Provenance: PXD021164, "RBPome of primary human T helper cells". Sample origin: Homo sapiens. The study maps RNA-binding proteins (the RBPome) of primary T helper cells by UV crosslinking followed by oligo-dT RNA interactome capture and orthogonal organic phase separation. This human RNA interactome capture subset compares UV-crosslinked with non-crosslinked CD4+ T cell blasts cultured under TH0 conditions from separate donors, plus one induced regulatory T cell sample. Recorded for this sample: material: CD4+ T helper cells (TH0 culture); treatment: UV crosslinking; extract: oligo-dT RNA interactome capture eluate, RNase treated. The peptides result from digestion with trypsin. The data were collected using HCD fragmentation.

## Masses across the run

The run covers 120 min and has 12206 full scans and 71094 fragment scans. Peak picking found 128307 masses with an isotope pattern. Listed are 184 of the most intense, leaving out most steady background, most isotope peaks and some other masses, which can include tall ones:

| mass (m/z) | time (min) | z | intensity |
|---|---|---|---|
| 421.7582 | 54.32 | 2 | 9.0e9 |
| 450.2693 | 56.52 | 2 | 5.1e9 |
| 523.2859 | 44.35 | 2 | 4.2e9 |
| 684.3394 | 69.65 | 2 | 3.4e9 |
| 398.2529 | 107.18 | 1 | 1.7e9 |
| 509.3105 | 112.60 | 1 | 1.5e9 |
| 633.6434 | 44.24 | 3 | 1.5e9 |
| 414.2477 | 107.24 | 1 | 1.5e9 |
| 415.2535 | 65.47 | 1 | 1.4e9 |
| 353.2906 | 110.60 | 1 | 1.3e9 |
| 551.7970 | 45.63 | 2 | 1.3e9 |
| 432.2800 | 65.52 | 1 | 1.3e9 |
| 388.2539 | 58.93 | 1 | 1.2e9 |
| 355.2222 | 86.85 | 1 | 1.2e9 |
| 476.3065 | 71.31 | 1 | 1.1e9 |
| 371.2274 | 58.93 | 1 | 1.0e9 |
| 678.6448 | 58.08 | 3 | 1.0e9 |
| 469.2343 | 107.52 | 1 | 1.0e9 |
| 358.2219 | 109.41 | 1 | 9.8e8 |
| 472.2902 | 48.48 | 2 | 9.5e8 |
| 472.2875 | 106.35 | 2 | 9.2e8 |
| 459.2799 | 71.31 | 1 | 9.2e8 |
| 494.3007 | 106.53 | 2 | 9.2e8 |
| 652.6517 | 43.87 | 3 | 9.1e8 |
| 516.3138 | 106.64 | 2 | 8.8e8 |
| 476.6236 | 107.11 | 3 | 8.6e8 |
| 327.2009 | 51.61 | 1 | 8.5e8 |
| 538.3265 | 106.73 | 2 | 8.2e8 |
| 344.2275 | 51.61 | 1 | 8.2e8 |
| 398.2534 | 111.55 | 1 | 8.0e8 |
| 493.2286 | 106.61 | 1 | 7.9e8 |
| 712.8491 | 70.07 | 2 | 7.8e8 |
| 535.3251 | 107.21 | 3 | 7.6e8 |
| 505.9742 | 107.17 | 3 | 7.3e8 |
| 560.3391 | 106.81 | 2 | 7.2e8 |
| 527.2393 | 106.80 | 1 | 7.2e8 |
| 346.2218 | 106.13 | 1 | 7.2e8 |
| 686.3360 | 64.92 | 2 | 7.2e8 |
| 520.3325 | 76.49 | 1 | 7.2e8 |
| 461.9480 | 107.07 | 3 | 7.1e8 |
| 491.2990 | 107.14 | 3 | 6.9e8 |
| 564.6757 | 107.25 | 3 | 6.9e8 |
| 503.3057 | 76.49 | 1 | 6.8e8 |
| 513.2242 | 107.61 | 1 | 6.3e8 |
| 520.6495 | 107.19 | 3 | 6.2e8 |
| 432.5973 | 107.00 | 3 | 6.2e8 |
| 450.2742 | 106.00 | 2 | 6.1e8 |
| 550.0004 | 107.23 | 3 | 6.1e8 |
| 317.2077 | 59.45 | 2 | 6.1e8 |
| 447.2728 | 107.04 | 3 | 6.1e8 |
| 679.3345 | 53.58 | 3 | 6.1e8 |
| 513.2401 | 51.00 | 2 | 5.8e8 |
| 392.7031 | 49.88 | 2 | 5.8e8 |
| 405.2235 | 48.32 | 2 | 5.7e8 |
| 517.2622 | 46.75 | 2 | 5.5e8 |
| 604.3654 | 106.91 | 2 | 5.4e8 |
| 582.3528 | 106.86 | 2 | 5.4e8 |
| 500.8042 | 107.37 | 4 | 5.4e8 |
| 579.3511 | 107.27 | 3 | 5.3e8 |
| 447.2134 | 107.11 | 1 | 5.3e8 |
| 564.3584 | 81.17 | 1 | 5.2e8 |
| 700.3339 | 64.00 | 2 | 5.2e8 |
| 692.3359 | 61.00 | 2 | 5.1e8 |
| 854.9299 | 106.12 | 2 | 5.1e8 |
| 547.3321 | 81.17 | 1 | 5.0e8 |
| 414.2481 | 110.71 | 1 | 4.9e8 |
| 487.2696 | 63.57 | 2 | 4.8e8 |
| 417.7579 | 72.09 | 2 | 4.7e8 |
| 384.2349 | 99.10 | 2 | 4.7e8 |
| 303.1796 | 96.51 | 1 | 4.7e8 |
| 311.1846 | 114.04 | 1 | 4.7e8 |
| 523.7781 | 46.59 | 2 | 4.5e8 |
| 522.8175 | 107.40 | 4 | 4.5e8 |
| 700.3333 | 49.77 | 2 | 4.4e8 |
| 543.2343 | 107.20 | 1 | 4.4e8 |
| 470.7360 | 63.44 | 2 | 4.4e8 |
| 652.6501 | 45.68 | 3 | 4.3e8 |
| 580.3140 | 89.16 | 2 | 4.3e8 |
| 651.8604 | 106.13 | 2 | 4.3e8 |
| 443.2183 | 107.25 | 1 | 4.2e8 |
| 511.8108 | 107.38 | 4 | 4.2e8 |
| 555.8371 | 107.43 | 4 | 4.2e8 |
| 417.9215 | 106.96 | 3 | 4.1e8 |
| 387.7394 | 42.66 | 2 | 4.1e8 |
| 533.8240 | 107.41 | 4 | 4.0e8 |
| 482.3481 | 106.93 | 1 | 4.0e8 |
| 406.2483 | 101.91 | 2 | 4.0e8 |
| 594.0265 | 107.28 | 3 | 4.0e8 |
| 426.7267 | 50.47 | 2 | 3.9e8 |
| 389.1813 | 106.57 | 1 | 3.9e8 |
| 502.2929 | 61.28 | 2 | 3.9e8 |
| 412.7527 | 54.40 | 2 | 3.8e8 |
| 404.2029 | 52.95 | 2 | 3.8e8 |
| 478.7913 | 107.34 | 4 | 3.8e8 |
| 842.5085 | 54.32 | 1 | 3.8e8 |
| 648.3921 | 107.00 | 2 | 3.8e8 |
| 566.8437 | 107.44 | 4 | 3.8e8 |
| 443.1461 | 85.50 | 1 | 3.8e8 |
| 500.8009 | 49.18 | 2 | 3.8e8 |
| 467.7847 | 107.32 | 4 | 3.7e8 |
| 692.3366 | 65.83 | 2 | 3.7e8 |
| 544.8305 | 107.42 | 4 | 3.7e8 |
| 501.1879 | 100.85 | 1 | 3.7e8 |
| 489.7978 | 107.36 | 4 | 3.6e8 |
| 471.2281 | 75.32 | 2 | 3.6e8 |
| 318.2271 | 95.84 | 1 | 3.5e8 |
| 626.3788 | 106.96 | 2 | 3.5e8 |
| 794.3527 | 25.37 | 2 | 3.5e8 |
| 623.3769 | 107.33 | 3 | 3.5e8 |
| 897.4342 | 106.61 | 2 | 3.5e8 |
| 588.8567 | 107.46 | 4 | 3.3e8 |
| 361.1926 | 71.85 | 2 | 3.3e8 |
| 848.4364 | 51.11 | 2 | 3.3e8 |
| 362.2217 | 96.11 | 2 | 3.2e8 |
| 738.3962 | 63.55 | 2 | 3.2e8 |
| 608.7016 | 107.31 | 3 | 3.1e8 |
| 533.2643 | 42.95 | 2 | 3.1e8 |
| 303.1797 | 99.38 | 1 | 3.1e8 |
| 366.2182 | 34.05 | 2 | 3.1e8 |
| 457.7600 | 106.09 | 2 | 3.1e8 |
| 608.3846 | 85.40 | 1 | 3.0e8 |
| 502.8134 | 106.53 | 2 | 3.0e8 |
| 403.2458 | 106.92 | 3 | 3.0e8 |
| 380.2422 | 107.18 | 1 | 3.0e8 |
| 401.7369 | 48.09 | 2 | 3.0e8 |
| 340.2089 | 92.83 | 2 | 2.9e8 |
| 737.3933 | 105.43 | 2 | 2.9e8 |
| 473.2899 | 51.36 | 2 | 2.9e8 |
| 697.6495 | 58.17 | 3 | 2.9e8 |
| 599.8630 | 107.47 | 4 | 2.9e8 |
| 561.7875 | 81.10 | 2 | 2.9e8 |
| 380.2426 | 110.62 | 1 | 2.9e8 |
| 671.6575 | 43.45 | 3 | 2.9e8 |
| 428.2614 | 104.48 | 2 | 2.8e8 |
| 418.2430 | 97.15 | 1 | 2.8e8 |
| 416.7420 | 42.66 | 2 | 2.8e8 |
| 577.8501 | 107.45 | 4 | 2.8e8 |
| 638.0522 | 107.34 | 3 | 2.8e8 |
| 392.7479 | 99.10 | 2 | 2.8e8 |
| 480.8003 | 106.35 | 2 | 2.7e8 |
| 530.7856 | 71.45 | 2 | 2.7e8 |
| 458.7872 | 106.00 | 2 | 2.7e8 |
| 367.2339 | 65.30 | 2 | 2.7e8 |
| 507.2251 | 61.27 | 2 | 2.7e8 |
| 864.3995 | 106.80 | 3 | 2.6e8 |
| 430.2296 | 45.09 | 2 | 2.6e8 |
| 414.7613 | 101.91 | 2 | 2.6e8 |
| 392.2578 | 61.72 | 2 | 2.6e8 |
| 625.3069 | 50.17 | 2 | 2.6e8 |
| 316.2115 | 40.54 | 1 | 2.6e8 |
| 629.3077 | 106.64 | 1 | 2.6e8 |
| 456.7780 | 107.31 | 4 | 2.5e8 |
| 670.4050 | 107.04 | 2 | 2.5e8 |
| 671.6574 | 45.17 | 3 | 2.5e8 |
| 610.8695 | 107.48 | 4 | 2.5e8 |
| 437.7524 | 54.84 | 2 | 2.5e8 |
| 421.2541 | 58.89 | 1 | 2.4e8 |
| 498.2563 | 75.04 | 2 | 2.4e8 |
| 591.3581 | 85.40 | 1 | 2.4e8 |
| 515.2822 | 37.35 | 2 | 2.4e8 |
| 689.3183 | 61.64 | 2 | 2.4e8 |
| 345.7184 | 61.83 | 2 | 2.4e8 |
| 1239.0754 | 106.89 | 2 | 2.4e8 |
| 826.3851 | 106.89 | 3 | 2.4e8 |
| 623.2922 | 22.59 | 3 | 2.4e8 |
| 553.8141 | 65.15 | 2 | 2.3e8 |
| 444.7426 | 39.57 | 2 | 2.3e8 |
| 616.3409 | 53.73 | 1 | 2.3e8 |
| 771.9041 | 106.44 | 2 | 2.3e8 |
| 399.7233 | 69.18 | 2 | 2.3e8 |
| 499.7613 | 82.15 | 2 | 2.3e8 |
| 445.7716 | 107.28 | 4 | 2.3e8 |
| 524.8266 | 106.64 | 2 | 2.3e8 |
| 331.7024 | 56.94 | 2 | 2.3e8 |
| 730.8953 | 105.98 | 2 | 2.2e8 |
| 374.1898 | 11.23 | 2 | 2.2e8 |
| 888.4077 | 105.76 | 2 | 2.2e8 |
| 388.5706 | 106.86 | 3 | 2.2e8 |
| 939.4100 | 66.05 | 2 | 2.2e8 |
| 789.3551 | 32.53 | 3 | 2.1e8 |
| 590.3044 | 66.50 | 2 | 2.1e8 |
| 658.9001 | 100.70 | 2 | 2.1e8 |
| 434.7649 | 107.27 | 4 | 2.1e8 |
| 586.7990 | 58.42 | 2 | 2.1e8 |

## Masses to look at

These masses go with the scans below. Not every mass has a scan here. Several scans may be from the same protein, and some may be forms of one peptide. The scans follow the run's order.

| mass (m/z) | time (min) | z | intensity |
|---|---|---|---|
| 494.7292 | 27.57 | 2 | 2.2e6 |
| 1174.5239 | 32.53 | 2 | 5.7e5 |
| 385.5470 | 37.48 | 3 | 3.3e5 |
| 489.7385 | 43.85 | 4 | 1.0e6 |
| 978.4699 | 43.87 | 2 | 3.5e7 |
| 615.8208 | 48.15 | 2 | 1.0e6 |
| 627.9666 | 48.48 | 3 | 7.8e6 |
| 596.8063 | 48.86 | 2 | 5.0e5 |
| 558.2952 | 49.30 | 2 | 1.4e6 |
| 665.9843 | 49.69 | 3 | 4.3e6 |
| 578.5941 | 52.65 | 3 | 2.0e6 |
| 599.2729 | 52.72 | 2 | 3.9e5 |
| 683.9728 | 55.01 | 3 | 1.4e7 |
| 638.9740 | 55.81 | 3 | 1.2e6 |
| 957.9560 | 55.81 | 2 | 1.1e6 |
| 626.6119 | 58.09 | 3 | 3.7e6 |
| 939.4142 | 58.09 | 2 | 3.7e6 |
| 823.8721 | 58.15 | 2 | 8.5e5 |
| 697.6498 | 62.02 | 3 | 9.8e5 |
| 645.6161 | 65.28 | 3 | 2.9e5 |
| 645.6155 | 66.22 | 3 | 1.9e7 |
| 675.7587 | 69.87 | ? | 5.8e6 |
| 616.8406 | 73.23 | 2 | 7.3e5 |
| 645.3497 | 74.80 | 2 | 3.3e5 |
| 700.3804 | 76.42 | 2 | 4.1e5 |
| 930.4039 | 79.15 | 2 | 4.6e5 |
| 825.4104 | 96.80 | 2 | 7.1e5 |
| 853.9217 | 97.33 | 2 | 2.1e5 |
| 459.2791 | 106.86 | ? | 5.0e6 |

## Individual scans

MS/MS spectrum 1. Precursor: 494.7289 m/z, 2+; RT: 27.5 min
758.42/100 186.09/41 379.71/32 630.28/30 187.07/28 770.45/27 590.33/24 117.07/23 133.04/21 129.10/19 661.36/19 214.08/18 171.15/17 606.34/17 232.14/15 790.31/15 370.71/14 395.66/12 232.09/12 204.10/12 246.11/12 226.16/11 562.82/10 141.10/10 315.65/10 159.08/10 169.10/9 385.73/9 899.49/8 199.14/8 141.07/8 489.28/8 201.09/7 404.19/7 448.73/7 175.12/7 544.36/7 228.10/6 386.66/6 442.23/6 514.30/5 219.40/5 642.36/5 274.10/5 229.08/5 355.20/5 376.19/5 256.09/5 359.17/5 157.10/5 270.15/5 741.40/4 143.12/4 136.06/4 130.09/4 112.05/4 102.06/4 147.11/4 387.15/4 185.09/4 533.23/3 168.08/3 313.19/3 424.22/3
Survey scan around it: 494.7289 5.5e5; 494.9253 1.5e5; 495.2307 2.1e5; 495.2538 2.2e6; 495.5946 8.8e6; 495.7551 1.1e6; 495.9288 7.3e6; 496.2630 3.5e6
Identified fragments: 175.12 (y1), 232.14 (y2), 404.19 (y4), 533.23 (y5), 630.28 (y6), 315.65 (y6^2), 790.31 (y7), 395.66 (y7^2), 199.14 (b2), 359.17 (b3), 386.66 (y7-H2O^2), 387.15 (y7-NH3^2), 171.15 (a2), 102.06 (Imm-E), 133.04 (Imm-C(cam))
Leading candidate: VVC[Carbamidomethyl]PEGDGR [very high]
Source protein: Protease 1 (P15636, Achromobacter lyticus), a common contaminant

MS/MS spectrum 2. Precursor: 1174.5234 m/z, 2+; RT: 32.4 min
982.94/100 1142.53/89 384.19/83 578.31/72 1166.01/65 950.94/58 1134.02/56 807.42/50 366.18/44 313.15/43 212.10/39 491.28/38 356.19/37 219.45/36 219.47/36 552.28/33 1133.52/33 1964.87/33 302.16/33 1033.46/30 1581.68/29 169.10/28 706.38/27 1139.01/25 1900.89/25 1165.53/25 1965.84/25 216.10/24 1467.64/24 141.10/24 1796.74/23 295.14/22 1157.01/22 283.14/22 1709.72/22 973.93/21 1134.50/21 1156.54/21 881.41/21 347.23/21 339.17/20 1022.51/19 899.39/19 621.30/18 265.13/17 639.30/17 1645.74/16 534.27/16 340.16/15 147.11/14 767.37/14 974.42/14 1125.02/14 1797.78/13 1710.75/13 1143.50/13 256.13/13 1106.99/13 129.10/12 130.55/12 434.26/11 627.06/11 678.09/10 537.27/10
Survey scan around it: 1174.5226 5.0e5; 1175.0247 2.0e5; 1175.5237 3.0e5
Identified fragments: 147.11 (y1), 347.23 (y3), 434.26 (y4), 491.28 (y5), 578.31 (y6), 706.38 (y7), 807.42 (y8), 1022.51 (y10), 1467.64 (y15), 1581.68 (y16), 1709.72 (y18), 1964.87 (y21), 982.94 (y21^2), 1033.46 (y22^2), 1139.01 (y24^2), 169.10 (b2), 283.14 (b3), 384.19 (b4), 552.28 (b6), 639.30 (b7), 767.37 (b9), 881.41 (b10), 129.10 (y1-H2O), 1645.74 (y18-CH4SO), 950.94 (y21-CH4SO^2), 973.93 (y21-H2O^2), 974.42 (y21-NH3^2), 265.13 (b3-H2O), 366.18 (b4-H2O), 534.27 (b6-H2O), 621.30 (b7-H2O), 141.10 (a2), 356.19 (a4), 1142.53 (precursor-CH4SO^2), 1165.53 (precursor-H2O^2), 1166.01 (precursor-NH3^2), 212.10 (int PN), 216.10 (int NT), 256.13 (int PAS), 295.14 (int PNT-H2O), 313.15 (int PNT)
Leading candidate: APNTPASGANGD[Dehydrated]GSM[Oxidation]SQTQSGSTVK [moderate]; alternatively APNTPASGANGDGS[Dehydrated]M[Oxidation]SQTQSGSTVK [very low]
Too few site-determining ions to place the modification firmly.
Source protein: Protease 1 (P15636, Achromobacter lyticus), a common contaminant

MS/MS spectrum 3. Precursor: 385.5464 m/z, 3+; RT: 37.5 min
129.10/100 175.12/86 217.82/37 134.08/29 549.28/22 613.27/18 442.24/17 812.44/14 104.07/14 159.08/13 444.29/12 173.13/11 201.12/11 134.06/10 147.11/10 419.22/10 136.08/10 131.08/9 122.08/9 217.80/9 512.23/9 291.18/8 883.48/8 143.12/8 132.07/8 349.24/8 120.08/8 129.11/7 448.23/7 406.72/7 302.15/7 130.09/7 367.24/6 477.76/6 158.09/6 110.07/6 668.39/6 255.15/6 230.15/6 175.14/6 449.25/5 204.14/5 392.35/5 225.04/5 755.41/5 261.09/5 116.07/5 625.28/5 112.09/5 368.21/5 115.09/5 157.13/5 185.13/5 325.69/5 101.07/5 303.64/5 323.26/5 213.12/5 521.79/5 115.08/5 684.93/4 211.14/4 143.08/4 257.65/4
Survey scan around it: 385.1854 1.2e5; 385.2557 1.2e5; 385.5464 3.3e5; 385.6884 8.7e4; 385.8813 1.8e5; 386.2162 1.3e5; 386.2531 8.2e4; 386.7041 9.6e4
Identified fragments: 175.12 (y1), 444.29 (y4), 291.18 (y5^2), 668.39 (y6), 755.41 (y7), 812.44 (y8), 406.72 (y8^2), 883.48 (y9), 442.24 (y9^2), 477.76 (y10^2), 201.12 (b2), 158.09 (y1-NH3), 325.69 (y6-H2O^2), 173.13 (a2), 110.07 (Imm-H), 112.09 (Imm-R-NH3), 129.11 (Imm-R)
Leading candidate: LSAAGSSHGLVR [very high]
Source protein: Trinucleotide repeat-containing gene 6C protein (TNRC6C, Q9HCJ0)

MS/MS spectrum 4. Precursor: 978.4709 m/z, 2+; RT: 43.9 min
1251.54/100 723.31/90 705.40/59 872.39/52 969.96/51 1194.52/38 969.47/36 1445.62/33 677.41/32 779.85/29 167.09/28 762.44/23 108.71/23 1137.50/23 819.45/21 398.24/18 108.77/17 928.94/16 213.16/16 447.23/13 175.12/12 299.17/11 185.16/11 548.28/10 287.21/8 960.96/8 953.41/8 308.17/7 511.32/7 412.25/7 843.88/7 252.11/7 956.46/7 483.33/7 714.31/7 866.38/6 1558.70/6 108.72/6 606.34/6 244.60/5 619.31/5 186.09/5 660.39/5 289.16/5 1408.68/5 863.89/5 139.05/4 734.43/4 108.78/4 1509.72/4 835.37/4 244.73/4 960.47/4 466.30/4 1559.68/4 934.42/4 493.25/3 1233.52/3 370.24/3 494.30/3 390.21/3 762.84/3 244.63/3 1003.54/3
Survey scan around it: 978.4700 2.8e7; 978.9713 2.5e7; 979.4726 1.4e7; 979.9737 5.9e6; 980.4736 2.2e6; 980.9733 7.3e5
Identified fragments: 175.12 (y1), 289.16 (y2), 390.21 (y3), 447.23 (y4), 548.28 (y5), 619.31 (y6), 866.38 (y8), 953.41 (y9), 1137.50 (y11), 1194.52 (y12), 1251.54 (y13), 1445.62 (y14), 723.31 (y14^2), 1558.70 (y15), 779.85 (y15^2), 843.88 (y16^2), 872.39 (y17^2), 928.94 (y18^2), 213.16 (b2), 398.24 (b4), 511.32 (b5), 705.40 (b6), 819.45 (b8), 1003.54 (b10), 1509.72 (b15), 1233.52 (y13-H2O), 714.31 (y14-H2O^2), 835.37 (y16-NH3^2), 494.30 (b5-NH3), 185.16 (a2), 370.24 (a4), 483.33 (a5), 677.41 (a6), 969.47 (precursor-H2O^2), 969.96 (precursor-NH3^2), 186.09 (int GQ), 252.11 (int H[Carbamidomethyl]G), 299.17 (int LGQ), 308.17 (int LH[Carbamidomethyl]), 412.25 (int LGQL), 493.25 (int GQLH[Carbamidomethyl])
Leading candidate: VLGQLH[Carbamidomethyl]GGPSSC[Carbamidomethyl]SATGTNR [high]
Source protein: Protease 1 (P15636, Achromobacter lyticus), a common contaminant

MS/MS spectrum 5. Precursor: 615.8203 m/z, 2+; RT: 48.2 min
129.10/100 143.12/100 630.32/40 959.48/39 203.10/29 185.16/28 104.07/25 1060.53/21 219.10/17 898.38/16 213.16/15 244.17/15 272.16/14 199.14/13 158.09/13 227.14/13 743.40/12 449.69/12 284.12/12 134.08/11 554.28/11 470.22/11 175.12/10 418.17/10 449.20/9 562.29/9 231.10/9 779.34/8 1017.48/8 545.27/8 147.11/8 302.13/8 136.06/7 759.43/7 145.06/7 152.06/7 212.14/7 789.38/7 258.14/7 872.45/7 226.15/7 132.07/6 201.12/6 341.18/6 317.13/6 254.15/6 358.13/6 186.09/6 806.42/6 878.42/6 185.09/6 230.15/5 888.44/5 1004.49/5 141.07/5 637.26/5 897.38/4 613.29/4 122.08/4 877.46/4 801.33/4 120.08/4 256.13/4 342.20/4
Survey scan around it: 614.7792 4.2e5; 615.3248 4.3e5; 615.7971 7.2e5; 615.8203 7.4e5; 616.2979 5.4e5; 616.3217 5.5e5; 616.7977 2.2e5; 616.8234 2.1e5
Identified fragments: 175.12 (y1), 630.32 (y5), 743.40 (y6), 872.45 (y7), 959.48 (y8), 1060.53 (y9), 272.16 (b2), 158.09 (y1-NH3), 613.29 (y5-NH3), 254.15 (b2-H2O), 341.18 (b3-H2O), 470.22 (b4-H2O), 143.12 (a1), 244.17 (a2)
Leading candidate: [Carbamidomethyl]-ITSEIPQTER [high]
Source protein: SAP domain-containing ribonucleoprotein (SARNP, P82979)

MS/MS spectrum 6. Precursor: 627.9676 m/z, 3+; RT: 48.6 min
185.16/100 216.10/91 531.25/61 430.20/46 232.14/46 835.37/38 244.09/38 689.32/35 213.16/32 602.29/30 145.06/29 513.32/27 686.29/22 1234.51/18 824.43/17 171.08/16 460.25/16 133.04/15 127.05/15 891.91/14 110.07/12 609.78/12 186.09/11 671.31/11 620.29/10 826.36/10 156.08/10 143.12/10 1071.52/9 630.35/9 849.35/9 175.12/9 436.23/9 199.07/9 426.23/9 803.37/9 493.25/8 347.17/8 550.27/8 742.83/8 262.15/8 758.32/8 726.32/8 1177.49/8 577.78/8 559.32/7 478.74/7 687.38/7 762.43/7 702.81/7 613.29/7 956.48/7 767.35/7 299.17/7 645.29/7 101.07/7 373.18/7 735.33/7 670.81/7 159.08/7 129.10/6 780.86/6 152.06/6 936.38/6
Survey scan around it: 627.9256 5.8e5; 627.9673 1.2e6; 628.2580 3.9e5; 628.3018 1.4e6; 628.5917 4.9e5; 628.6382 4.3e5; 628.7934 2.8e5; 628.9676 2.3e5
Compared with scan 4, the neutral mass is about 74.05 Da lighter. Shared peaks include that scan's b2 and y1. Shifted by that mass, divided by the ion's charge: scan 4's y4 to 373.18 (y3 here), y13 to 1177.49 (y12 here), y14^2 to 686.29, y15^2 to 742.83, y17^2 to 835.37.
Identified fragments: 175.12 (y1), 373.18 (y3), 430.20 (y4), 531.25 (y5), 602.29 (y6), 689.32 (y7), 849.35 (y8), 936.38 (y9), 1177.49 (y12), 1234.51 (y13), 686.29 (y14^2), 742.83 (y15^2), 835.37 (y17^2), 891.91 (y18^2), 213.16 (b2), 762.43 (b8), 671.31 (y7-H2O), 826.36 (y17-H2O^2), 185.16 (a2), 159.08 (int SA), 171.08 (int TN[Ammonia-loss]-CO), 186.09 (int GQ), 199.07 (int TN[Ammonia-loss]), 299.17 (int LGQ), 436.23 (int GQLH), 101.07 (Imm-Q), 110.07 (Imm-H), 133.04 (Imm-C(cam))
Leading candidate: VLGQLHGGPSSC[Carbamidomethyl]SATGTN[Ammonia-loss]R [moderate]
Source protein: Protease 1 (P15636, Achromobacter lyticus), a common contaminant, if the peptide is right

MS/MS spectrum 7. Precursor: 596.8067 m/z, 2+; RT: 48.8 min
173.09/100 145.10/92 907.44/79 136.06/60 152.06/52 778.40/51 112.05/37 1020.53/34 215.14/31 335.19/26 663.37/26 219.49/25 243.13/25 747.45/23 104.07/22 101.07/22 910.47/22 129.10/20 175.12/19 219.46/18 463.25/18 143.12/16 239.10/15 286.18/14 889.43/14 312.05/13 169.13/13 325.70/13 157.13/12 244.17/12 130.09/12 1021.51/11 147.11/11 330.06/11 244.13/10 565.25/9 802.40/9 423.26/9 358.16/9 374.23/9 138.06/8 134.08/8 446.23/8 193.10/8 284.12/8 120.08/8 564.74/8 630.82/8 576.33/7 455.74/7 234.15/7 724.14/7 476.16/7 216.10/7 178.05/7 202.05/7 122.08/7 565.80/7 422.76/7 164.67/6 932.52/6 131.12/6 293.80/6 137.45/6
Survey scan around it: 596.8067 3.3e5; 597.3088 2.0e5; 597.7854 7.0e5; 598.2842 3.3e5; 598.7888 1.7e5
Identified fragments: 147.11 (y1), 234.15 (y2), 335.19 (y3), 463.25 (y4), 576.33 (y5), 663.37 (y6), 778.40 (y7), 907.44 (y8), 1020.53 (y9), 173.09 (b2), 286.18 (b3), 129.10 (y1-H2O), 130.09 (y1-NH3), 446.23 (y4-NH3), 889.43 (y8-H2O), 145.10 (a2), 215.14 (int IE-CO), 243.13 (int IE), 358.16 (int IED), 101.07 (Imm-Q)
Leading candidate: TAIEDSIQTSK [very high]
Source protein: Sterile alpha motif domain-containing protein 9 (SAMD9, Q5K651)

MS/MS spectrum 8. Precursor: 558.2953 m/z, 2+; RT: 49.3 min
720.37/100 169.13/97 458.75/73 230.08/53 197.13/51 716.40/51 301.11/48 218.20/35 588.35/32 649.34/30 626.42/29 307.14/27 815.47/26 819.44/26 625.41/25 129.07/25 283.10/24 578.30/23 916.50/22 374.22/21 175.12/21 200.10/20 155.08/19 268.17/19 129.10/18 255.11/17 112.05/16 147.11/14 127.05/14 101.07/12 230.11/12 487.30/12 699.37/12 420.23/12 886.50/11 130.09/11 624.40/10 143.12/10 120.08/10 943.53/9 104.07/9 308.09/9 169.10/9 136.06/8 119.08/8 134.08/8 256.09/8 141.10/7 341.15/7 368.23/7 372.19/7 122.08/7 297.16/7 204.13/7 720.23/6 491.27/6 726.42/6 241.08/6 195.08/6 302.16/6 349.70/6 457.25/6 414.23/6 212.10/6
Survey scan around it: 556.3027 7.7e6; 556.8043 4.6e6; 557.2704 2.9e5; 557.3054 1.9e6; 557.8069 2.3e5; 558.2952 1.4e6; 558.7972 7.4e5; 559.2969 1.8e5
Identified fragments: 147.11 (y1), 307.14 (y2), 420.23 (y3), 491.27 (y4), 578.30 (y5), 649.34 (y6), 720.37 (y7), 819.44 (y8), 916.50 (y9), 458.75 (y9^2), 129.07 (b2), 200.10 (b3), 297.16 (b4), 129.10 (y1-H2O), 130.09 (y1-NH3), 101.07 (a2), 212.10 (int AAS-H2O), 230.11 (int AAS), 268.17 (int APV)
Leading candidate: AGAPVAASALC[Carbamidomethyl]K [very high]
Source protein: Trinucleotide repeat-containing gene 6C protein (TNRC6C, Q9HCJ0)

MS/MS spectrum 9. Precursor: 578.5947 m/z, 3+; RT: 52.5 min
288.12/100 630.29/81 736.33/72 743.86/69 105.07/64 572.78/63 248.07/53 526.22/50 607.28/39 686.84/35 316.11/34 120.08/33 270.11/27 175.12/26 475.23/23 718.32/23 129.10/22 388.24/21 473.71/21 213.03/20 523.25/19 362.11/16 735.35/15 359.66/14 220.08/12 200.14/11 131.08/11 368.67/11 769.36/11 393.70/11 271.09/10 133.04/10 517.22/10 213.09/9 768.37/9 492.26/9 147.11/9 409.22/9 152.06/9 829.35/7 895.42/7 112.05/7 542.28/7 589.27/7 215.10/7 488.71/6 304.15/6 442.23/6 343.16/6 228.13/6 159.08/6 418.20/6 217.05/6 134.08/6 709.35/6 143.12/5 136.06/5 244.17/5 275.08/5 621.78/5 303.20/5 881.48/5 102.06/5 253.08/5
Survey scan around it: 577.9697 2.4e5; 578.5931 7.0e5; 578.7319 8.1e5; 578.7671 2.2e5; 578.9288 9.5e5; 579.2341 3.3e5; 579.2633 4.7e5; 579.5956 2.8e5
Identified fragments: 175.12 (y1), 388.24 (y3), 393.70 (y7^2), 473.71 (y8^2), 523.25 (y9^2), 572.78 (y10^2), 630.29 (y11^2), 686.84 (y12^2), 743.86 (y13^2), 248.07 (b2), 362.11 (b3), 542.28 (y5-H2O), 768.37 (y7-H2O), 769.36 (y7-NH3), 621.78 (y11-NH3^2), 735.35 (y13-NH3^2), 220.08 (a2), 343.16 (int NID), 442.23 (int NIDV), 102.06 (Imm-E), 133.04 (Imm-C(cam))
Leading candidate: SC[Carbamidomethyl]NIDVVC[Carbamidomethyl]PEGDGRR [very high]
Source protein: Protease 1 (P15636, Achromobacter lyticus), a common contaminant

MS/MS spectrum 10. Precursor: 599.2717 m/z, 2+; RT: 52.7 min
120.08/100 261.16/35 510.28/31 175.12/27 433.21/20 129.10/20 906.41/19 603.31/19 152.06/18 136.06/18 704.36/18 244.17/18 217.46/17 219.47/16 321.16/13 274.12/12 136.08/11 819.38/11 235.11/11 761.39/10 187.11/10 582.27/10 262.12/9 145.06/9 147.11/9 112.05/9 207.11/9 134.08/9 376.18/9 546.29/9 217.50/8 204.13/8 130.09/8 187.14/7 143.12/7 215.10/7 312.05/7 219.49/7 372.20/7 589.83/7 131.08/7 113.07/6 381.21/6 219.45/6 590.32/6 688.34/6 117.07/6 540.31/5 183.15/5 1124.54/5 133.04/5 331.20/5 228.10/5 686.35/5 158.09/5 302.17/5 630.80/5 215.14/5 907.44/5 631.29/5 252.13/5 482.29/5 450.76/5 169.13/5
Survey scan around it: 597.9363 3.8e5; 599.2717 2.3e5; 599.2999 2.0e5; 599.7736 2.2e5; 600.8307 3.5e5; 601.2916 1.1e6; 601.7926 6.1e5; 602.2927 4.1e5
Identified fragments: 147.11 (y1), 204.13 (y2), 376.18 (y3), 433.21 (y4), 546.29 (y5), 603.31 (y6), 704.36 (y7), 819.38 (y8), 906.41 (y9), 145.06 (b2), 129.10 (y1-H2O), 130.09 (y1-NH3), 187.11 (y2-NH3), 686.35 (y7-H2O), 274.12 (b3-H2O), 117.07 (a2), 120.08 (Imm-F)
Leading candidate: GSFSDTGLGD[Carbamidomethyl]GK [moderate]
Source protein: Thyroid hormone receptor-associated protein 3 (THRAP3, Q9Y2W1), if the peptide is right

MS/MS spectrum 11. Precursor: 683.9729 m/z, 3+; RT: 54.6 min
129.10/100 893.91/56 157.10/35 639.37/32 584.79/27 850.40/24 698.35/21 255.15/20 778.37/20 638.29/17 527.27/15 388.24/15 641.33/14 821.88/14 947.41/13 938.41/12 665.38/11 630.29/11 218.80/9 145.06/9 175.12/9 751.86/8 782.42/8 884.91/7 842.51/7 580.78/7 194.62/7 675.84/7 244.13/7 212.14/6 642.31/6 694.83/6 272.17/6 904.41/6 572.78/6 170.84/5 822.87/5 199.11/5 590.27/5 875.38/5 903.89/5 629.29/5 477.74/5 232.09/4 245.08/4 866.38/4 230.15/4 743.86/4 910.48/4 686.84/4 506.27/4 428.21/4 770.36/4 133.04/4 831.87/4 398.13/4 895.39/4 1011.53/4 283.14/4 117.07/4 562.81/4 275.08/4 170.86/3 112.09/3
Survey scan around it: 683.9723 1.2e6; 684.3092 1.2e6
Identified fragments: 175.12 (y1), 388.24 (y3), 194.62 (y3^2), 580.78 (y10^2), 638.29 (y11^2), 694.83 (y12^2), 751.86 (y13^2), 831.87 (y14^2), 875.38 (y15^2), 903.89 (y16^2), 947.41 (y17^2), 157.10 (b2), 244.13 (b3), 629.29 (y11-H2O^2), 822.87 (y14-H2O^2), 866.38 (y15-H2O^2), 283.14 (b4-H2O), 129.10 (a2), 232.09 (int SGS), 112.09 (Imm-R-NH3), 133.04 (Imm-C(cam))
Leading candidate: GVSGSC[Carbamidomethyl]NIDVVC[Carbamidomethyl]P[Oxidation]EGDGRR [moderate]
Source protein: Protease 1 (P15636, Achromobacter lyticus), a common contaminant, if the peptide is right

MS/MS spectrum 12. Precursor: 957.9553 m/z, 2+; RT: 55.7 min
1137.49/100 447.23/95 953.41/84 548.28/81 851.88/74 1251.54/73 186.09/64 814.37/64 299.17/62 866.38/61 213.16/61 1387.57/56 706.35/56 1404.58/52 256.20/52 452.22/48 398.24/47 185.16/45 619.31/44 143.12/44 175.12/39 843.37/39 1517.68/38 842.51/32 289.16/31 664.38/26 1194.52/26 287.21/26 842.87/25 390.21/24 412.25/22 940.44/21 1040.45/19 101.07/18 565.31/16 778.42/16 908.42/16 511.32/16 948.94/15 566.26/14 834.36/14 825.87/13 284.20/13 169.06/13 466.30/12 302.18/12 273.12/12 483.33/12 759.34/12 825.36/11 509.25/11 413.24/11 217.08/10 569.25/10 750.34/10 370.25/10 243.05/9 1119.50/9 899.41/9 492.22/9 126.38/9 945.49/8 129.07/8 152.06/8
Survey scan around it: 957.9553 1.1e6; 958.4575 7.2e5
Relative to scan 4, this peptide measures about 41.03 Da lighter. Recurring here: scan 4's y4, y5, y6, y8, y9, y11, y12 and y13. Shifted by that mass, divided by the ion's charge: scan 4's b6 to 664.38, b8 to 778.42, y14 to 1404.58, y15 to 1517.68, y15^2 to 759.34.
Identified fragments: 175.12 (y1), 289.16 (y2), 390.21 (y3), 447.23 (y4), 548.28 (y5), 619.31 (y6), 706.35 (y7), 866.38 (y8), 953.41 (y9), 1040.45 (y10), 1137.49 (y11), 569.25 (y11^2), 1194.52 (y12), 1251.54 (y13), 1404.58 (y14), 1517.68 (y15), 759.34 (y15^2), 851.88 (y17^2), 908.42 (y18^2), 213.16 (b2), 398.24 (b4), 511.32 (b5), 664.38 (b6), 778.42 (b8), 1387.57 (y14-NH3), 750.34 (y15-H2O^2), 814.37 (y16-H2O^2), 842.87 (y17-H2O^2), 843.37 (y17-NH3^2), 899.41 (y18-H2O^2), 185.16 (a2), 370.25 (a4), 483.33 (a5), 186.09 (int GQ), 273.12 (int GTN), 299.17 (int LGQ), 412.25 (int LGQL), 452.22 (int GQLH[Oxidation]), 101.07 (Imm-Q)
Leading candidate: VLGQLH[Oxidation]GGPSSC[Carbamidomethyl]SATGTNR [high]
Source protein: Protease 1 (P15636, Achromobacter lyticus), a common contaminant

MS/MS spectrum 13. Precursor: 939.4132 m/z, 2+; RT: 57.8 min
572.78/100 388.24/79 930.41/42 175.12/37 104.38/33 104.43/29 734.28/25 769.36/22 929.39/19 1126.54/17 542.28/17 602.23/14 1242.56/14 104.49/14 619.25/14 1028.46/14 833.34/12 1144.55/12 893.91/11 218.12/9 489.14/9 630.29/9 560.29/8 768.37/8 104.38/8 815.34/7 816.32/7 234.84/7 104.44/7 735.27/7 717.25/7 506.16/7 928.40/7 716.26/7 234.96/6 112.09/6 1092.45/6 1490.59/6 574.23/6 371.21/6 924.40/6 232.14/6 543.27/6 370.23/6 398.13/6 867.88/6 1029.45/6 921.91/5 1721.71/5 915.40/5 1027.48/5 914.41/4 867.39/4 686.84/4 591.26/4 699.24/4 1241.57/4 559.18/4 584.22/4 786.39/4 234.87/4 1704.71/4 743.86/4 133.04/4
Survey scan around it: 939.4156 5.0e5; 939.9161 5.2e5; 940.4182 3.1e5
Against scan 9, this peptide measures about 144.05 Da heavier. The peaks in common include that scan's y1, y3, y10^2, y11^2, y12^2 and y13^2. Moved by the same mass: that scan's b3 to 506.16 (b5 here).
Identified fragments: 175.12 (y1), 388.24 (y3), 560.29 (y5), 786.39 (y7), 1144.55 (y10), 572.78 (y10^2), 630.29 (y11^2), 686.84 (y12^2), 743.86 (y13^2), 867.39 (y15^2), 506.16 (b5), 619.25 (b6), 734.28 (b7), 833.34 (b8), 1092.45 (b10), 1490.59 (b14), 370.23 (y3-H2O), 371.21 (y3-NH3), 542.28 (y5-H2O), 543.27 (y5-NH3), 768.37 (y7-H2O), 769.36 (y7-NH3), 928.40 (y8-H2O), 929.39 (y8-NH3), 1027.48 (y9-H2O), 1028.46 (y9-NH3), 1126.54 (y10-H2O), 1241.57 (y11-H2O), 1242.56 (y11-NH3), 489.14 (b5-NH3), 602.23 (b6-NH3), 716.26 (b7-H2O), 717.25 (b7-NH3), 815.34 (b8-H2O), 816.32 (b8-NH3), 914.41 (b9-H2O), 930.41 (precursor-H2O^2), 112.09 (Imm-R-NH3), 133.04 (Imm-C(cam)), 867.88 (y15^2 isotope)
Leading candidate: SGSC[Carbamidomethyl]NIDVVC[Carbamidomethyl]PEGDGRR [very high]
Source protein: Protease 1 (P15636, Achromobacter lyticus), a common contaminant

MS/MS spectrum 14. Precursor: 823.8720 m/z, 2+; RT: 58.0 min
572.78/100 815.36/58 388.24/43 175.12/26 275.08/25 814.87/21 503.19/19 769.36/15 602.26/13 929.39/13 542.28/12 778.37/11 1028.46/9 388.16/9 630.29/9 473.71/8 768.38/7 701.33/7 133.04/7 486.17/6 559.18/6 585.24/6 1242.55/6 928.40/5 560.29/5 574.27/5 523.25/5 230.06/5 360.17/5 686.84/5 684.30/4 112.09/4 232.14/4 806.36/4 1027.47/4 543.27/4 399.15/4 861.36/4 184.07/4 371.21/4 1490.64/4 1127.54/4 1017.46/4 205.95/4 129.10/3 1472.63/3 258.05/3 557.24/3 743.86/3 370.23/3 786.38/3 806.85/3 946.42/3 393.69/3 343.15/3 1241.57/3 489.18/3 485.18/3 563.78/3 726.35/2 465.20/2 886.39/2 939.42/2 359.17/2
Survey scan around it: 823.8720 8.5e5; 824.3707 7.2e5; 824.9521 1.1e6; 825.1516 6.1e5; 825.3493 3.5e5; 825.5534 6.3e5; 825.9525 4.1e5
Compared with scan 9, this peptide measures about 87.03 Da lighter. Shared peaks include that scan's y3, y7^2, y8^2, y9^2, y10^2, y11^2, y12^2 and y13^2. Shifted by that mass: that scan's b3 to 275.08 (b2 here).
Identified fragments: 175.12 (y1), 388.24 (y3), 560.29 (y5), 786.38 (y7), 393.69 (y7^2), 946.42 (y8), 473.71 (y8^2), 523.25 (y9^2), 572.78 (y10^2), 630.29 (y11^2), 686.84 (y12^2), 743.86 (y13^2), 275.08 (b2), 388.16 (b3), 503.19 (b4), 602.26 (b5), 701.33 (b6), 861.36 (b7), 1472.63 (b13), 370.23 (y3-H2O), 371.21 (y3-NH3), 542.28 (y5-H2O), 768.38 (y7-H2O), 769.36 (y7-NH3), 928.40 (y8-H2O), 929.39 (y8-NH3), 465.20 (y8-NH3^2), 1027.47 (y9-H2O), 1028.46 (y9-NH3), 1127.54 (y10-NH3), 563.78 (y10-H2O^2), 1241.57 (y11-H2O), 1242.55 (y11-NH3), 258.05 (b2-NH3), 485.18 (b4-H2O), 486.17 (b4-NH3), 585.24 (b5-NH3), 684.30 (b6-NH3), 133.04 (a1), 360.17 (a3), 574.27 (a5), 814.87 (precursor-H2O^2), 815.36 (precursor-NH3^2), 359.17 (int VVC[Carbamidomethyl]), 399.15 (int PEGD), 112.09 (Imm-R-NH3)
Leading candidate: C[Carbamidomethyl]NIDVVC[Carbamidomethyl]PEGDGRR [very high]
Source protein: Protease 1 (P15636, Achromobacter lyticus), a common contaminant

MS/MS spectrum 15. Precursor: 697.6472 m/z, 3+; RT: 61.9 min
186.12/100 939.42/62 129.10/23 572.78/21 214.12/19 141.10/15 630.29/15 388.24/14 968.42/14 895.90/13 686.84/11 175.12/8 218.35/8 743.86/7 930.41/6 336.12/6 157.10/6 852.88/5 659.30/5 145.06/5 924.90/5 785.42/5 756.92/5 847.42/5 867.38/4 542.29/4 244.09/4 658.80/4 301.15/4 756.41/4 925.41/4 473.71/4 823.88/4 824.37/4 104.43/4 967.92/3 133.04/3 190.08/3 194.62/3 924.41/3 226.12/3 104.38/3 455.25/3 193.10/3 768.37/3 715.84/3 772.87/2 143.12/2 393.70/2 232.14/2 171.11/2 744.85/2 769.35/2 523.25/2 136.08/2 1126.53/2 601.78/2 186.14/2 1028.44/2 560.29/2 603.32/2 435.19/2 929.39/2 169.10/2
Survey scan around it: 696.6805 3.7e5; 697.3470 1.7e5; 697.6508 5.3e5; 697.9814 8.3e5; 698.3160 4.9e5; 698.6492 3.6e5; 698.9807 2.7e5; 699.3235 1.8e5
Identified fragments: no ion series assigned
Leading candidate: not identified

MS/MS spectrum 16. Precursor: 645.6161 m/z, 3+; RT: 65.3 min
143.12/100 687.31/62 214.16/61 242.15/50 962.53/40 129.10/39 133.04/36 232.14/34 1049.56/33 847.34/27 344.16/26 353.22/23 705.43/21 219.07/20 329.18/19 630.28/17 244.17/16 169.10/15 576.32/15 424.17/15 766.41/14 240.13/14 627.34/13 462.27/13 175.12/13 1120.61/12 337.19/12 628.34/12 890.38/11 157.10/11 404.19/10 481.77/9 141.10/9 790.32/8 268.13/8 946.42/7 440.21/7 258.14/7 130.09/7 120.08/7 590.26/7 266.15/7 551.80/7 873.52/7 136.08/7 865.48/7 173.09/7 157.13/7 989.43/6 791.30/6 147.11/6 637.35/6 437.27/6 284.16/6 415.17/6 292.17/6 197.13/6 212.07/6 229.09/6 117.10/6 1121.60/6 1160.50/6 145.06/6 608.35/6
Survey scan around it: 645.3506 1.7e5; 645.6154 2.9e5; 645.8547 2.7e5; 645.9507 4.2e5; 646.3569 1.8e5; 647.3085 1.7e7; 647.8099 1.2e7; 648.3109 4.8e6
Relative to scan 1, this peptide measures about 946.38 Da heavier. Recurring here: scan 1's y1, y2 and y4.
Identified fragments: 175.12 (y1), 232.14 (y2), 404.19 (y4), 590.26 (y5), 687.31 (y6), 344.16 (y6^2), 847.34 (y7), 424.17 (y7^2), 946.42 (y8), 1160.50 (y10), 157.10 (b2), 890.38 (b9), 989.43 (b10), 415.17 (y7-H2O^2), 129.10 (a2), 133.04 (Imm-C(cam))
Leading candidate: GVSGSC[Carbamidomethyl]NIDVVC[Carbamidomethyl]PE[Carbamidomethyl]GDGR [low]; alternatively GVSGSC[Carbamidomethyl]NIDVVC[Carbamidomethyl]PEGD[Carbamidomethyl]GR [very low]
Too few site-determining ions to place the modification firmly.
Source protein: Protease 1 (P15636, Achromobacter lyticus), a common contaminant, if the peptide is right

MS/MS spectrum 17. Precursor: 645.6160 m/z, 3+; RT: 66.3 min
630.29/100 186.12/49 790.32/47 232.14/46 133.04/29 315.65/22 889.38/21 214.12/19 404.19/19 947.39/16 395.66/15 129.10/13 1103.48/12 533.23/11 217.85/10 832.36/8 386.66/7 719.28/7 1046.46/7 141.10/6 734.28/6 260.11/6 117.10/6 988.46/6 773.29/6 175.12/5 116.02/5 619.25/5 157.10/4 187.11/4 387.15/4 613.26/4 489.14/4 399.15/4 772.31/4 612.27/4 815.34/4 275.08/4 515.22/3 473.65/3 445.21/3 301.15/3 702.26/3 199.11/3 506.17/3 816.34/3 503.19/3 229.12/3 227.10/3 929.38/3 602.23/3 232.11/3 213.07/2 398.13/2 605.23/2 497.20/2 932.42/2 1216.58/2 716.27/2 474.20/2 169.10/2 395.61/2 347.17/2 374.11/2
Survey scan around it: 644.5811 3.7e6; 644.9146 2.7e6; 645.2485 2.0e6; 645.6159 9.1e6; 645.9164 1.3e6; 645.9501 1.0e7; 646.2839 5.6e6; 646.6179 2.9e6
Relative to scan 1, this peptide measures about 946.38 Da heavier. Shared peaks include that scan's y1, y2, y4, y5, y6, y6^2, y7 and y7^2.
Identified fragments: 175.12 (y1), 232.14 (y2), 347.17 (y3), 404.19 (y4), 533.23 (y5), 630.29 (y6), 315.65 (y6^2), 790.32 (y7), 395.66 (y7^2), 889.38 (y8), 988.46 (y9), 1103.48 (y10), 214.12 (b2), 301.15 (b3), 445.21 (b5), 605.23 (b6), 719.28 (b7), 832.36 (b8), 947.39 (b9), 1046.46 (b10), 515.22 (y5-H2O), 612.27 (y6-H2O), 613.26 (y6-NH3), 772.31 (y7-H2O), 773.29 (y7-NH3), 386.66 (y7-H2O^2), 387.15 (y7-NH3^2), 815.34 (b8-NH3), 929.38 (b9-H2O), 186.12 (a2), 169.10 (int VS-H2O), 187.11 (int VS), 199.11 (int PE-CO), 227.10 (int PE), 229.12 (int ID), 232.11 (int VC[Carbamidomethyl]-CO), 260.11 (int VC[Carbamidomethyl]), 275.08 (int C[Carbamidomethyl]N), 399.15 (int PEGD), 474.20 (int DVVC[Carbamidomethyl]), 503.19 (int C[Carbamidomethyl]NID), 133.04 (Imm-C(cam))
Leading candidate: [Carbamidomethyl]-GVSGSC[Carbamidomethyl]NIDVVC[Carbamidomethyl]PEGDGR [moderate]
Source protein: Protease 1 (P15636, Achromobacter lyticus), a common contaminant, if the peptide is right

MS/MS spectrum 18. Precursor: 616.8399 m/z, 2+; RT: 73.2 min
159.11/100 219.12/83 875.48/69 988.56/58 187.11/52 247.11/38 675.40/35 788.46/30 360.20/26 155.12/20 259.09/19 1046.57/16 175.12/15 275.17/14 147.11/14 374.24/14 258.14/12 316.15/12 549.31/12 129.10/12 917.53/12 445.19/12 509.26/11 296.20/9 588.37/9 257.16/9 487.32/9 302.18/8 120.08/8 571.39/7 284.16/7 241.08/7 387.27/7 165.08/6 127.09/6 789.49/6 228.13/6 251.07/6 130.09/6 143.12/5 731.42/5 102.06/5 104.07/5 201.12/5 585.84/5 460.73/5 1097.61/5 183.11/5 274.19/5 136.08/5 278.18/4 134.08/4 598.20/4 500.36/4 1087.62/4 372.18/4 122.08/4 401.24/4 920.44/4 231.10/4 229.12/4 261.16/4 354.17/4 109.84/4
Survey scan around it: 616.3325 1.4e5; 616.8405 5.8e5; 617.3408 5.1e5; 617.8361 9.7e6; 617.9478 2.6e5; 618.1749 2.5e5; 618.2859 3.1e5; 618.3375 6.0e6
Identified fragments: 147.11 (y1), 275.17 (y2), 374.24 (y3), 487.32 (y4), 588.37 (y5), 675.40 (y6), 917.53 (y8), 1046.57 (y9), 187.11 (b2), 316.15 (b3), 445.19 (b4), 129.10 (y1-H2O), 130.09 (y1-NH3), 257.16 (y2-H2O), 258.14 (y2-NH3), 159.11 (a2), 354.17 (int EEI-H2O), 372.18 (int EEI), 401.24 (int STLV), 102.06 (Imm-E)
Leading candidate: SVEEISTLVQK [very high]
Source protein: Large ribosomal subunit protein mL43 (MRPL43, Q8N983)
Further peaks fit a co-eluting peptide: M[Oxidation]VLSGC[Carbamidomethyl]AIIVR (2+), giving 175.12 (y1), 247.11 (b2), 274.19 (y2), 360.20 (b3), 387.27 (y3), 500.36 (y4), 571.39 (y5), 731.42 (y6), 875.48 (y8), 988.56 (y9), 1087.62 (y10)

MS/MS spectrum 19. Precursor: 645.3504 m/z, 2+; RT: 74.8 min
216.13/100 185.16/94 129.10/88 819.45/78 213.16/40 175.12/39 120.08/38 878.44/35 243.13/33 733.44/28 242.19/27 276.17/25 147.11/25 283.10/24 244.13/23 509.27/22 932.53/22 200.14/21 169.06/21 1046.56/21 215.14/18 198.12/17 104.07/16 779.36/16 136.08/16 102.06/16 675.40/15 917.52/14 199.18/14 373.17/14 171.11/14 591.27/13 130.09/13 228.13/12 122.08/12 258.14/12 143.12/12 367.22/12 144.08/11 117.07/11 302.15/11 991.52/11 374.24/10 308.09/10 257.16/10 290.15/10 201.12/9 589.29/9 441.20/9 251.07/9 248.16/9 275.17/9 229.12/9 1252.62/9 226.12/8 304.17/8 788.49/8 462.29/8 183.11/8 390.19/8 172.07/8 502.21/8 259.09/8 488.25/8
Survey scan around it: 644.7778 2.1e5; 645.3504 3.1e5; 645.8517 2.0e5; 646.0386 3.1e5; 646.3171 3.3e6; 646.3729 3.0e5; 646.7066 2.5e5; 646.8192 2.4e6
Relative to scan 18, this peptide measures about 57.02 Da heavier. Recurring here: that scan's y1, y2, y3, y6, y8 and y9. Shifted by that mass: that scan's b2 to 244.13, b3 to 373.17, b4 to 502.21.
Identified fragments: 147.11 (y1), 275.17 (y2), 374.24 (y3), 675.40 (y6), 788.49 (y7), 917.52 (y8), 1046.56 (y9), 244.13 (b2), 373.17 (b3), 502.21 (b4), 129.10 (y1-H2O), 130.09 (y1-NH3), 257.16 (y2-H2O), 258.14 (y2-NH3), 226.12 (b2-H2O), 117.07 (a1), 216.13 (a2), 102.06 (Imm-E)
Leading candidate: [Carbamidomethyl]-SVEEISTLVQK [moderate]
Source protein: Large ribosomal subunit protein mL43 (MRPL43, Q8N983), if the peptide is right

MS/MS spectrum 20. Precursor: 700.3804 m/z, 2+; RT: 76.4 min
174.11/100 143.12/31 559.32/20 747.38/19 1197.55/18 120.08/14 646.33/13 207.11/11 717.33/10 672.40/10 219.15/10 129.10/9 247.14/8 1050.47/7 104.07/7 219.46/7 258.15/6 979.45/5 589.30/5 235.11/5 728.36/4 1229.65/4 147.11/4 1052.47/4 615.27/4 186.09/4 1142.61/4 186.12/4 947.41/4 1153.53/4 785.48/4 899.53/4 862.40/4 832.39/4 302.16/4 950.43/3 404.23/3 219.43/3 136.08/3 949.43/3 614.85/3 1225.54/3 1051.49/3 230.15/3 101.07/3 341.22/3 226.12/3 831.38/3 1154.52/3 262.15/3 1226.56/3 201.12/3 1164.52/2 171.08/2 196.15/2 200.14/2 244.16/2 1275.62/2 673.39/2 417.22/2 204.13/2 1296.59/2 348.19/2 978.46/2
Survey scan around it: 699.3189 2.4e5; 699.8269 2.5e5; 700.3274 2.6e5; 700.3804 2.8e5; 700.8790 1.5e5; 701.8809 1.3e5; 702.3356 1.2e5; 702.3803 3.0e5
Identified fragments: 559.32 (y5), 672.40 (y6), 785.48 (y7), 899.53 (y8), 1142.61 (y10), 1229.65 (y11), 258.15 (b2), 615.27 (b5), 728.36 (b6), 143.12 (a1), 230.15 (a2), 341.22 (int NII), 101.07 (Imm-Q)
Leading candidate: [Carbamidomethyl]-ISDQNIIPSVTR [high]
Source protein: GRB10-interacting GYF protein 2 (GIGYF2, Q6Y7W6)

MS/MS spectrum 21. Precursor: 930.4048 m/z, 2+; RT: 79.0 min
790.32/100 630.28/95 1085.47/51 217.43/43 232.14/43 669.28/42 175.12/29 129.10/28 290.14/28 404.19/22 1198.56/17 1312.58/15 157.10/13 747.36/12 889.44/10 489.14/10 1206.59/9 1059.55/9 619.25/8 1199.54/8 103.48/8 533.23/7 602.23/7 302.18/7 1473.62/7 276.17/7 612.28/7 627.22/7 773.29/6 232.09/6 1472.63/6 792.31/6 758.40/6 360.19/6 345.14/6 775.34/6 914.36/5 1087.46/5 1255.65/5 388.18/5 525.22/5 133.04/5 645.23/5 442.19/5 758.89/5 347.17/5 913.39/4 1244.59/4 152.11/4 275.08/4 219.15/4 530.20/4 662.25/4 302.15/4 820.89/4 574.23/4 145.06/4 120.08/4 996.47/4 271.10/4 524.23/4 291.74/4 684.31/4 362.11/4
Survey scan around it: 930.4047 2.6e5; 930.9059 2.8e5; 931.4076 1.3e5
Compared with scan 1, this peptide measures about 871.35 Da heavier. Recurring here: scan 1's y1, y2, y4, y5, y6 and y7.
Identified fragments: 175.12 (y1), 232.14 (y2), 347.17 (y3), 404.19 (y4), 533.23 (y5), 630.28 (y6), 790.32 (y7), 1085.47 (y10), 1198.56 (y11), 1312.58 (y12), 1472.63 (y13), 157.10 (b2), 388.18 (b5), 662.25 (b7), 775.34 (b8), 612.28 (y6-H2O), 773.29 (y7-NH3), 530.20 (b6-H2O), 645.23 (b7-NH3), 129.10 (a2), 360.19 (a5), 145.06 (int SG), 232.09 (int SGS), 275.08 (int C[Carbamidomethyl]N), 362.11 (int SC[Carbamidomethyl]N), 133.04 (Imm-C(cam)), 1473.62 (y13 isotope)
Leading candidate: GVSGSC[Carbamidomethyl]NID[Dehydrated]VVC[Carbamidomethyl]PEGDGR [high]
Source protein: Protease 1 (P15636, Achromobacter lyticus), a common contaminant

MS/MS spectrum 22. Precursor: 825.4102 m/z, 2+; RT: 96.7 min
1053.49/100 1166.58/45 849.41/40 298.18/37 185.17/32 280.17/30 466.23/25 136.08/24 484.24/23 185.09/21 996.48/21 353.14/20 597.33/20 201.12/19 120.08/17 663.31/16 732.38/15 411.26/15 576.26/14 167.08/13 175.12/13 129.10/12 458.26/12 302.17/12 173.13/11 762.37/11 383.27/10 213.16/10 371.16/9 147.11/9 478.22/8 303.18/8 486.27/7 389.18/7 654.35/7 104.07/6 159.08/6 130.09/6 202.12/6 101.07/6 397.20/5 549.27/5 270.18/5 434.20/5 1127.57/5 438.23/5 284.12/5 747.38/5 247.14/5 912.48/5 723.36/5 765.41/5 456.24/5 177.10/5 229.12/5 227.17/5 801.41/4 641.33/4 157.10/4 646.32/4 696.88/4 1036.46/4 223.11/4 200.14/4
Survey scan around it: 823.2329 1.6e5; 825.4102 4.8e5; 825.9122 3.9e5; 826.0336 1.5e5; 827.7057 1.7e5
Identified fragments: 175.12 (y1), 478.22 (y4), 549.27 (y5), 663.31 (y6), 762.37 (y7), 849.41 (y8), 996.48 (y9), 1053.49 (y10), 1166.58 (y11), 732.38 (y14^2), 284.12 (b3), 371.16 (b4), 484.24 (b5), 597.33 (b6), 654.35 (b7), 801.41 (b8), 1036.46 (y10-NH3), 723.36 (y14-H2O^2), 353.14 (b4-H2O), 466.23 (b5-H2O), 159.08 (a2), 456.24 (a5), 157.10 (int PS-CO), 167.08 (int PS-H2O), 173.13 (int SL-CO), 185.09 (int PS), 201.12 (int SL), 227.17 (int LL), 280.17 (int PSL-H2O), 298.18 (int PSL), 411.26 (int PSLL), 120.08 (Imm-F)
Leading candidate: ADPSLLGFSVNASSER [very high]
Source protein: GRB10-interacting GYF protein 2 (GIGYF2, Q6Y7W6)

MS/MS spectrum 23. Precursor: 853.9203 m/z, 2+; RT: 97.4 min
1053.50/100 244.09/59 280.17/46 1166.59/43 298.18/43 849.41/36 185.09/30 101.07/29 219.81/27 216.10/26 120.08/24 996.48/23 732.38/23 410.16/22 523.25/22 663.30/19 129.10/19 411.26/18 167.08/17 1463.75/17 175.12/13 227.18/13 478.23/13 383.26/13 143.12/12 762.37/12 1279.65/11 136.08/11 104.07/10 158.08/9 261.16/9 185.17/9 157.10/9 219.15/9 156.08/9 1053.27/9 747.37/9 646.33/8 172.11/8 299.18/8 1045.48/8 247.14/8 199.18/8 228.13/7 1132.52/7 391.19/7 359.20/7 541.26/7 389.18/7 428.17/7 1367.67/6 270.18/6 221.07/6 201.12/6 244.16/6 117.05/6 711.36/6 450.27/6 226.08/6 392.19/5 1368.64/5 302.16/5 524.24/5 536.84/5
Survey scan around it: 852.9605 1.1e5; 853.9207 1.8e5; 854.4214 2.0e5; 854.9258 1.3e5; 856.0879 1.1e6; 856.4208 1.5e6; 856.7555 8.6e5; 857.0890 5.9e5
Identified fragments: 175.12 (y1), 391.19 (y3), 478.23 (y4), 663.30 (y6), 762.37 (y7), 849.41 (y8), 996.48 (y9), 1053.50 (y10), 1166.59 (y11), 1279.65 (y12), 1463.75 (y14), 732.38 (y14^2), 244.09 (b2), 428.17 (b4), 541.26 (b5), 711.36 (b7), 226.08 (b2-H2O), 410.16 (b4-H2O), 523.25 (b5-H2O), 101.07 (a1), 216.10 (a2), 157.10 (int PS-CO), 167.08 (int PS-H2O), 185.09 (int PS), 199.18 (int LL-CO), 201.12 (int SL), 227.18 (int LL), 280.17 (int PSL-H2O), 298.18 (int PSL), 411.26 (int PSLL), 120.08 (Imm-F)
Leading candidate: [Carbamidomethyl]-ADPSLLGFSVNASSER [low]; alternatively AD[Carbamidomethyl]PSLLGFSVNASSER [very low]
Too few site-determining ions to place the modification firmly.
Source protein: GRB10-interacting GYF protein 2 (GIGYF2, Q6Y7W6), if the peptide is right

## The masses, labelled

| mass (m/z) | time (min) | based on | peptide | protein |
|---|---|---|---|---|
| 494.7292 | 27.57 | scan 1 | VVC[Carbamidomethyl]PEGDGR | Protease 1 (P15636) of Achromobacter lyticus, a contaminant |
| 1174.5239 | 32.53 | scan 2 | APNTPASGANGD[Dehydrated]GSM[Oxidation]SQTQSGSTVK (site uncertain) | Protease 1 (P15636) of Achromobacter lyticus, a contaminant |
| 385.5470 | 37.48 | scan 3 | LSAAGSSHGLVR | TNRC6C |
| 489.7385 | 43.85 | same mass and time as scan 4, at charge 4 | VLGQLH[Carbamidomethyl]GGPSSC[Carbamidomethyl]SATGTNR | Protease 1 (P15636) of Achromobacter lyticus, a contaminant |
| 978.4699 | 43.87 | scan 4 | VLGQLH[Carbamidomethyl]GGPSSC[Carbamidomethyl]SATGTNR | Protease 1 (P15636) of Achromobacter lyticus, a contaminant |
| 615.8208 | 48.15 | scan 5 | [Carbamidomethyl]-ITSEIPQTER | SARNP |
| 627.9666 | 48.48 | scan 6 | VLGQLHGGPSSC[Carbamidomethyl]SATGTN[Ammonia-loss]R (uncertain) | Protease 1 (P15636) of Achromobacter lyticus, a contaminant, if the peptide is right |
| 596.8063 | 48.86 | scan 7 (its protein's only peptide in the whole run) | TAIEDSIQTSK | SAMD9 (rests on one peptide) |
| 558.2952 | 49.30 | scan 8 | AGAPVAASALC[Carbamidomethyl]K | TNRC6C |
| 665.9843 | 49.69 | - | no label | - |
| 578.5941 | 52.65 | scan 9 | SC[Carbamidomethyl]NIDVVC[Carbamidomethyl]PEGDGRR | Protease 1 (P15636) of Achromobacter lyticus, a contaminant |
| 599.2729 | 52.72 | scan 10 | GSFSDTGLGD[Carbamidomethyl]GK (uncertain) | THRAP3, if the peptide is right |
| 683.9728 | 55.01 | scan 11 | GVSGSC[Carbamidomethyl]NIDVVC[Carbamidomethyl]P[Oxidation]EGDGRR (uncertain) | Protease 1 (P15636) of Achromobacter lyticus, a contaminant, if the peptide is right |
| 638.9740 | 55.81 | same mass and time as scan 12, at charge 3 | VLGQLH[Oxidation]GGPSSC[Carbamidomethyl]SATGTNR | Protease 1 (P15636) of Achromobacter lyticus, a contaminant |
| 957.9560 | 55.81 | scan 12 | VLGQLH[Oxidation]GGPSSC[Carbamidomethyl]SATGTNR | Protease 1 (P15636) of Achromobacter lyticus, a contaminant |
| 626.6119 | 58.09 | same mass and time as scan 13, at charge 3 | SGSC[Carbamidomethyl]NIDVVC[Carbamidomethyl]PEGDGRR | Protease 1 (P15636) of Achromobacter lyticus, a contaminant |
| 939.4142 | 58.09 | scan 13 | SGSC[Carbamidomethyl]NIDVVC[Carbamidomethyl]PEGDGRR | Protease 1 (P15636) of Achromobacter lyticus, a contaminant |
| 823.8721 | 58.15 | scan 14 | C[Carbamidomethyl]NIDVVC[Carbamidomethyl]PEGDGRR | Protease 1 (P15636) of Achromobacter lyticus, a contaminant |
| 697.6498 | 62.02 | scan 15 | no label | - |
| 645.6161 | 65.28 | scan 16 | GVSGSC[Carbamidomethyl]NIDVVC[Carbamidomethyl]PE[Carbamidomethyl]GDGR (uncertain) | Protease 1 (P15636) of Achromobacter lyticus, a contaminant, if the peptide is right |
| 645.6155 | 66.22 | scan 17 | [Carbamidomethyl]-GVSGSC[Carbamidomethyl]NIDVVC[Carbamidomethyl]PEGDGR (uncertain) | Protease 1 (P15636) of Achromobacter lyticus, a contaminant, if the peptide is right |
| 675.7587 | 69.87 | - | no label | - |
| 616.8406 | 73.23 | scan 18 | SVEEISTLVQK | MRPL43 |
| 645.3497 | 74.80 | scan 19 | [Carbamidomethyl]-SVEEISTLVQK (uncertain) | MRPL43, if the peptide is right |
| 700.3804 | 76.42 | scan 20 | [Carbamidomethyl]-ISDQNIIPSVTR | GIGYF2 |
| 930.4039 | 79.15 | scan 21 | GVSGSC[Carbamidomethyl]NID[Dehydrated]VVC[Carbamidomethyl]PEGDGR | Protease 1 (P15636) of Achromobacter lyticus, a contaminant |
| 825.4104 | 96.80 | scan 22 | ADPSLLGFSVNASSER | GIGYF2 |
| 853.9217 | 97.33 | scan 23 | [Carbamidomethyl]-ADPSLLGFSVNASSER (only a guess) | GIGYF2, if the peptide is right |
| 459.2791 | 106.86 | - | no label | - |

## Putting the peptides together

- Scans 1, 2, 4, 9, 12, 13, 14 and 21: 7 peptides of Protease 1 (P15636, Achromobacter lyticus), a common contaminant. These scans cover residues 206-224, 287-311 and 410-428 of its 653 residues. Scans 6, 11, 16 and 17 may belong here too.
- Scans 3 and 8: 2 peptides of Trinucleotide repeat-containing gene 6C protein (TNRC6C, Q9HCJ0). These scans cover residues 1065-1076 and 1862-1873 of its 1936 residues.
- Scans 20 and 22: 2 peptides of GRB10-interacting GYF protein 2 (GIGYF2, Q6Y7W6). These scans cover residues 670-681 and 1272-1287 of its 1299 residues. Scan 23 may belong here too.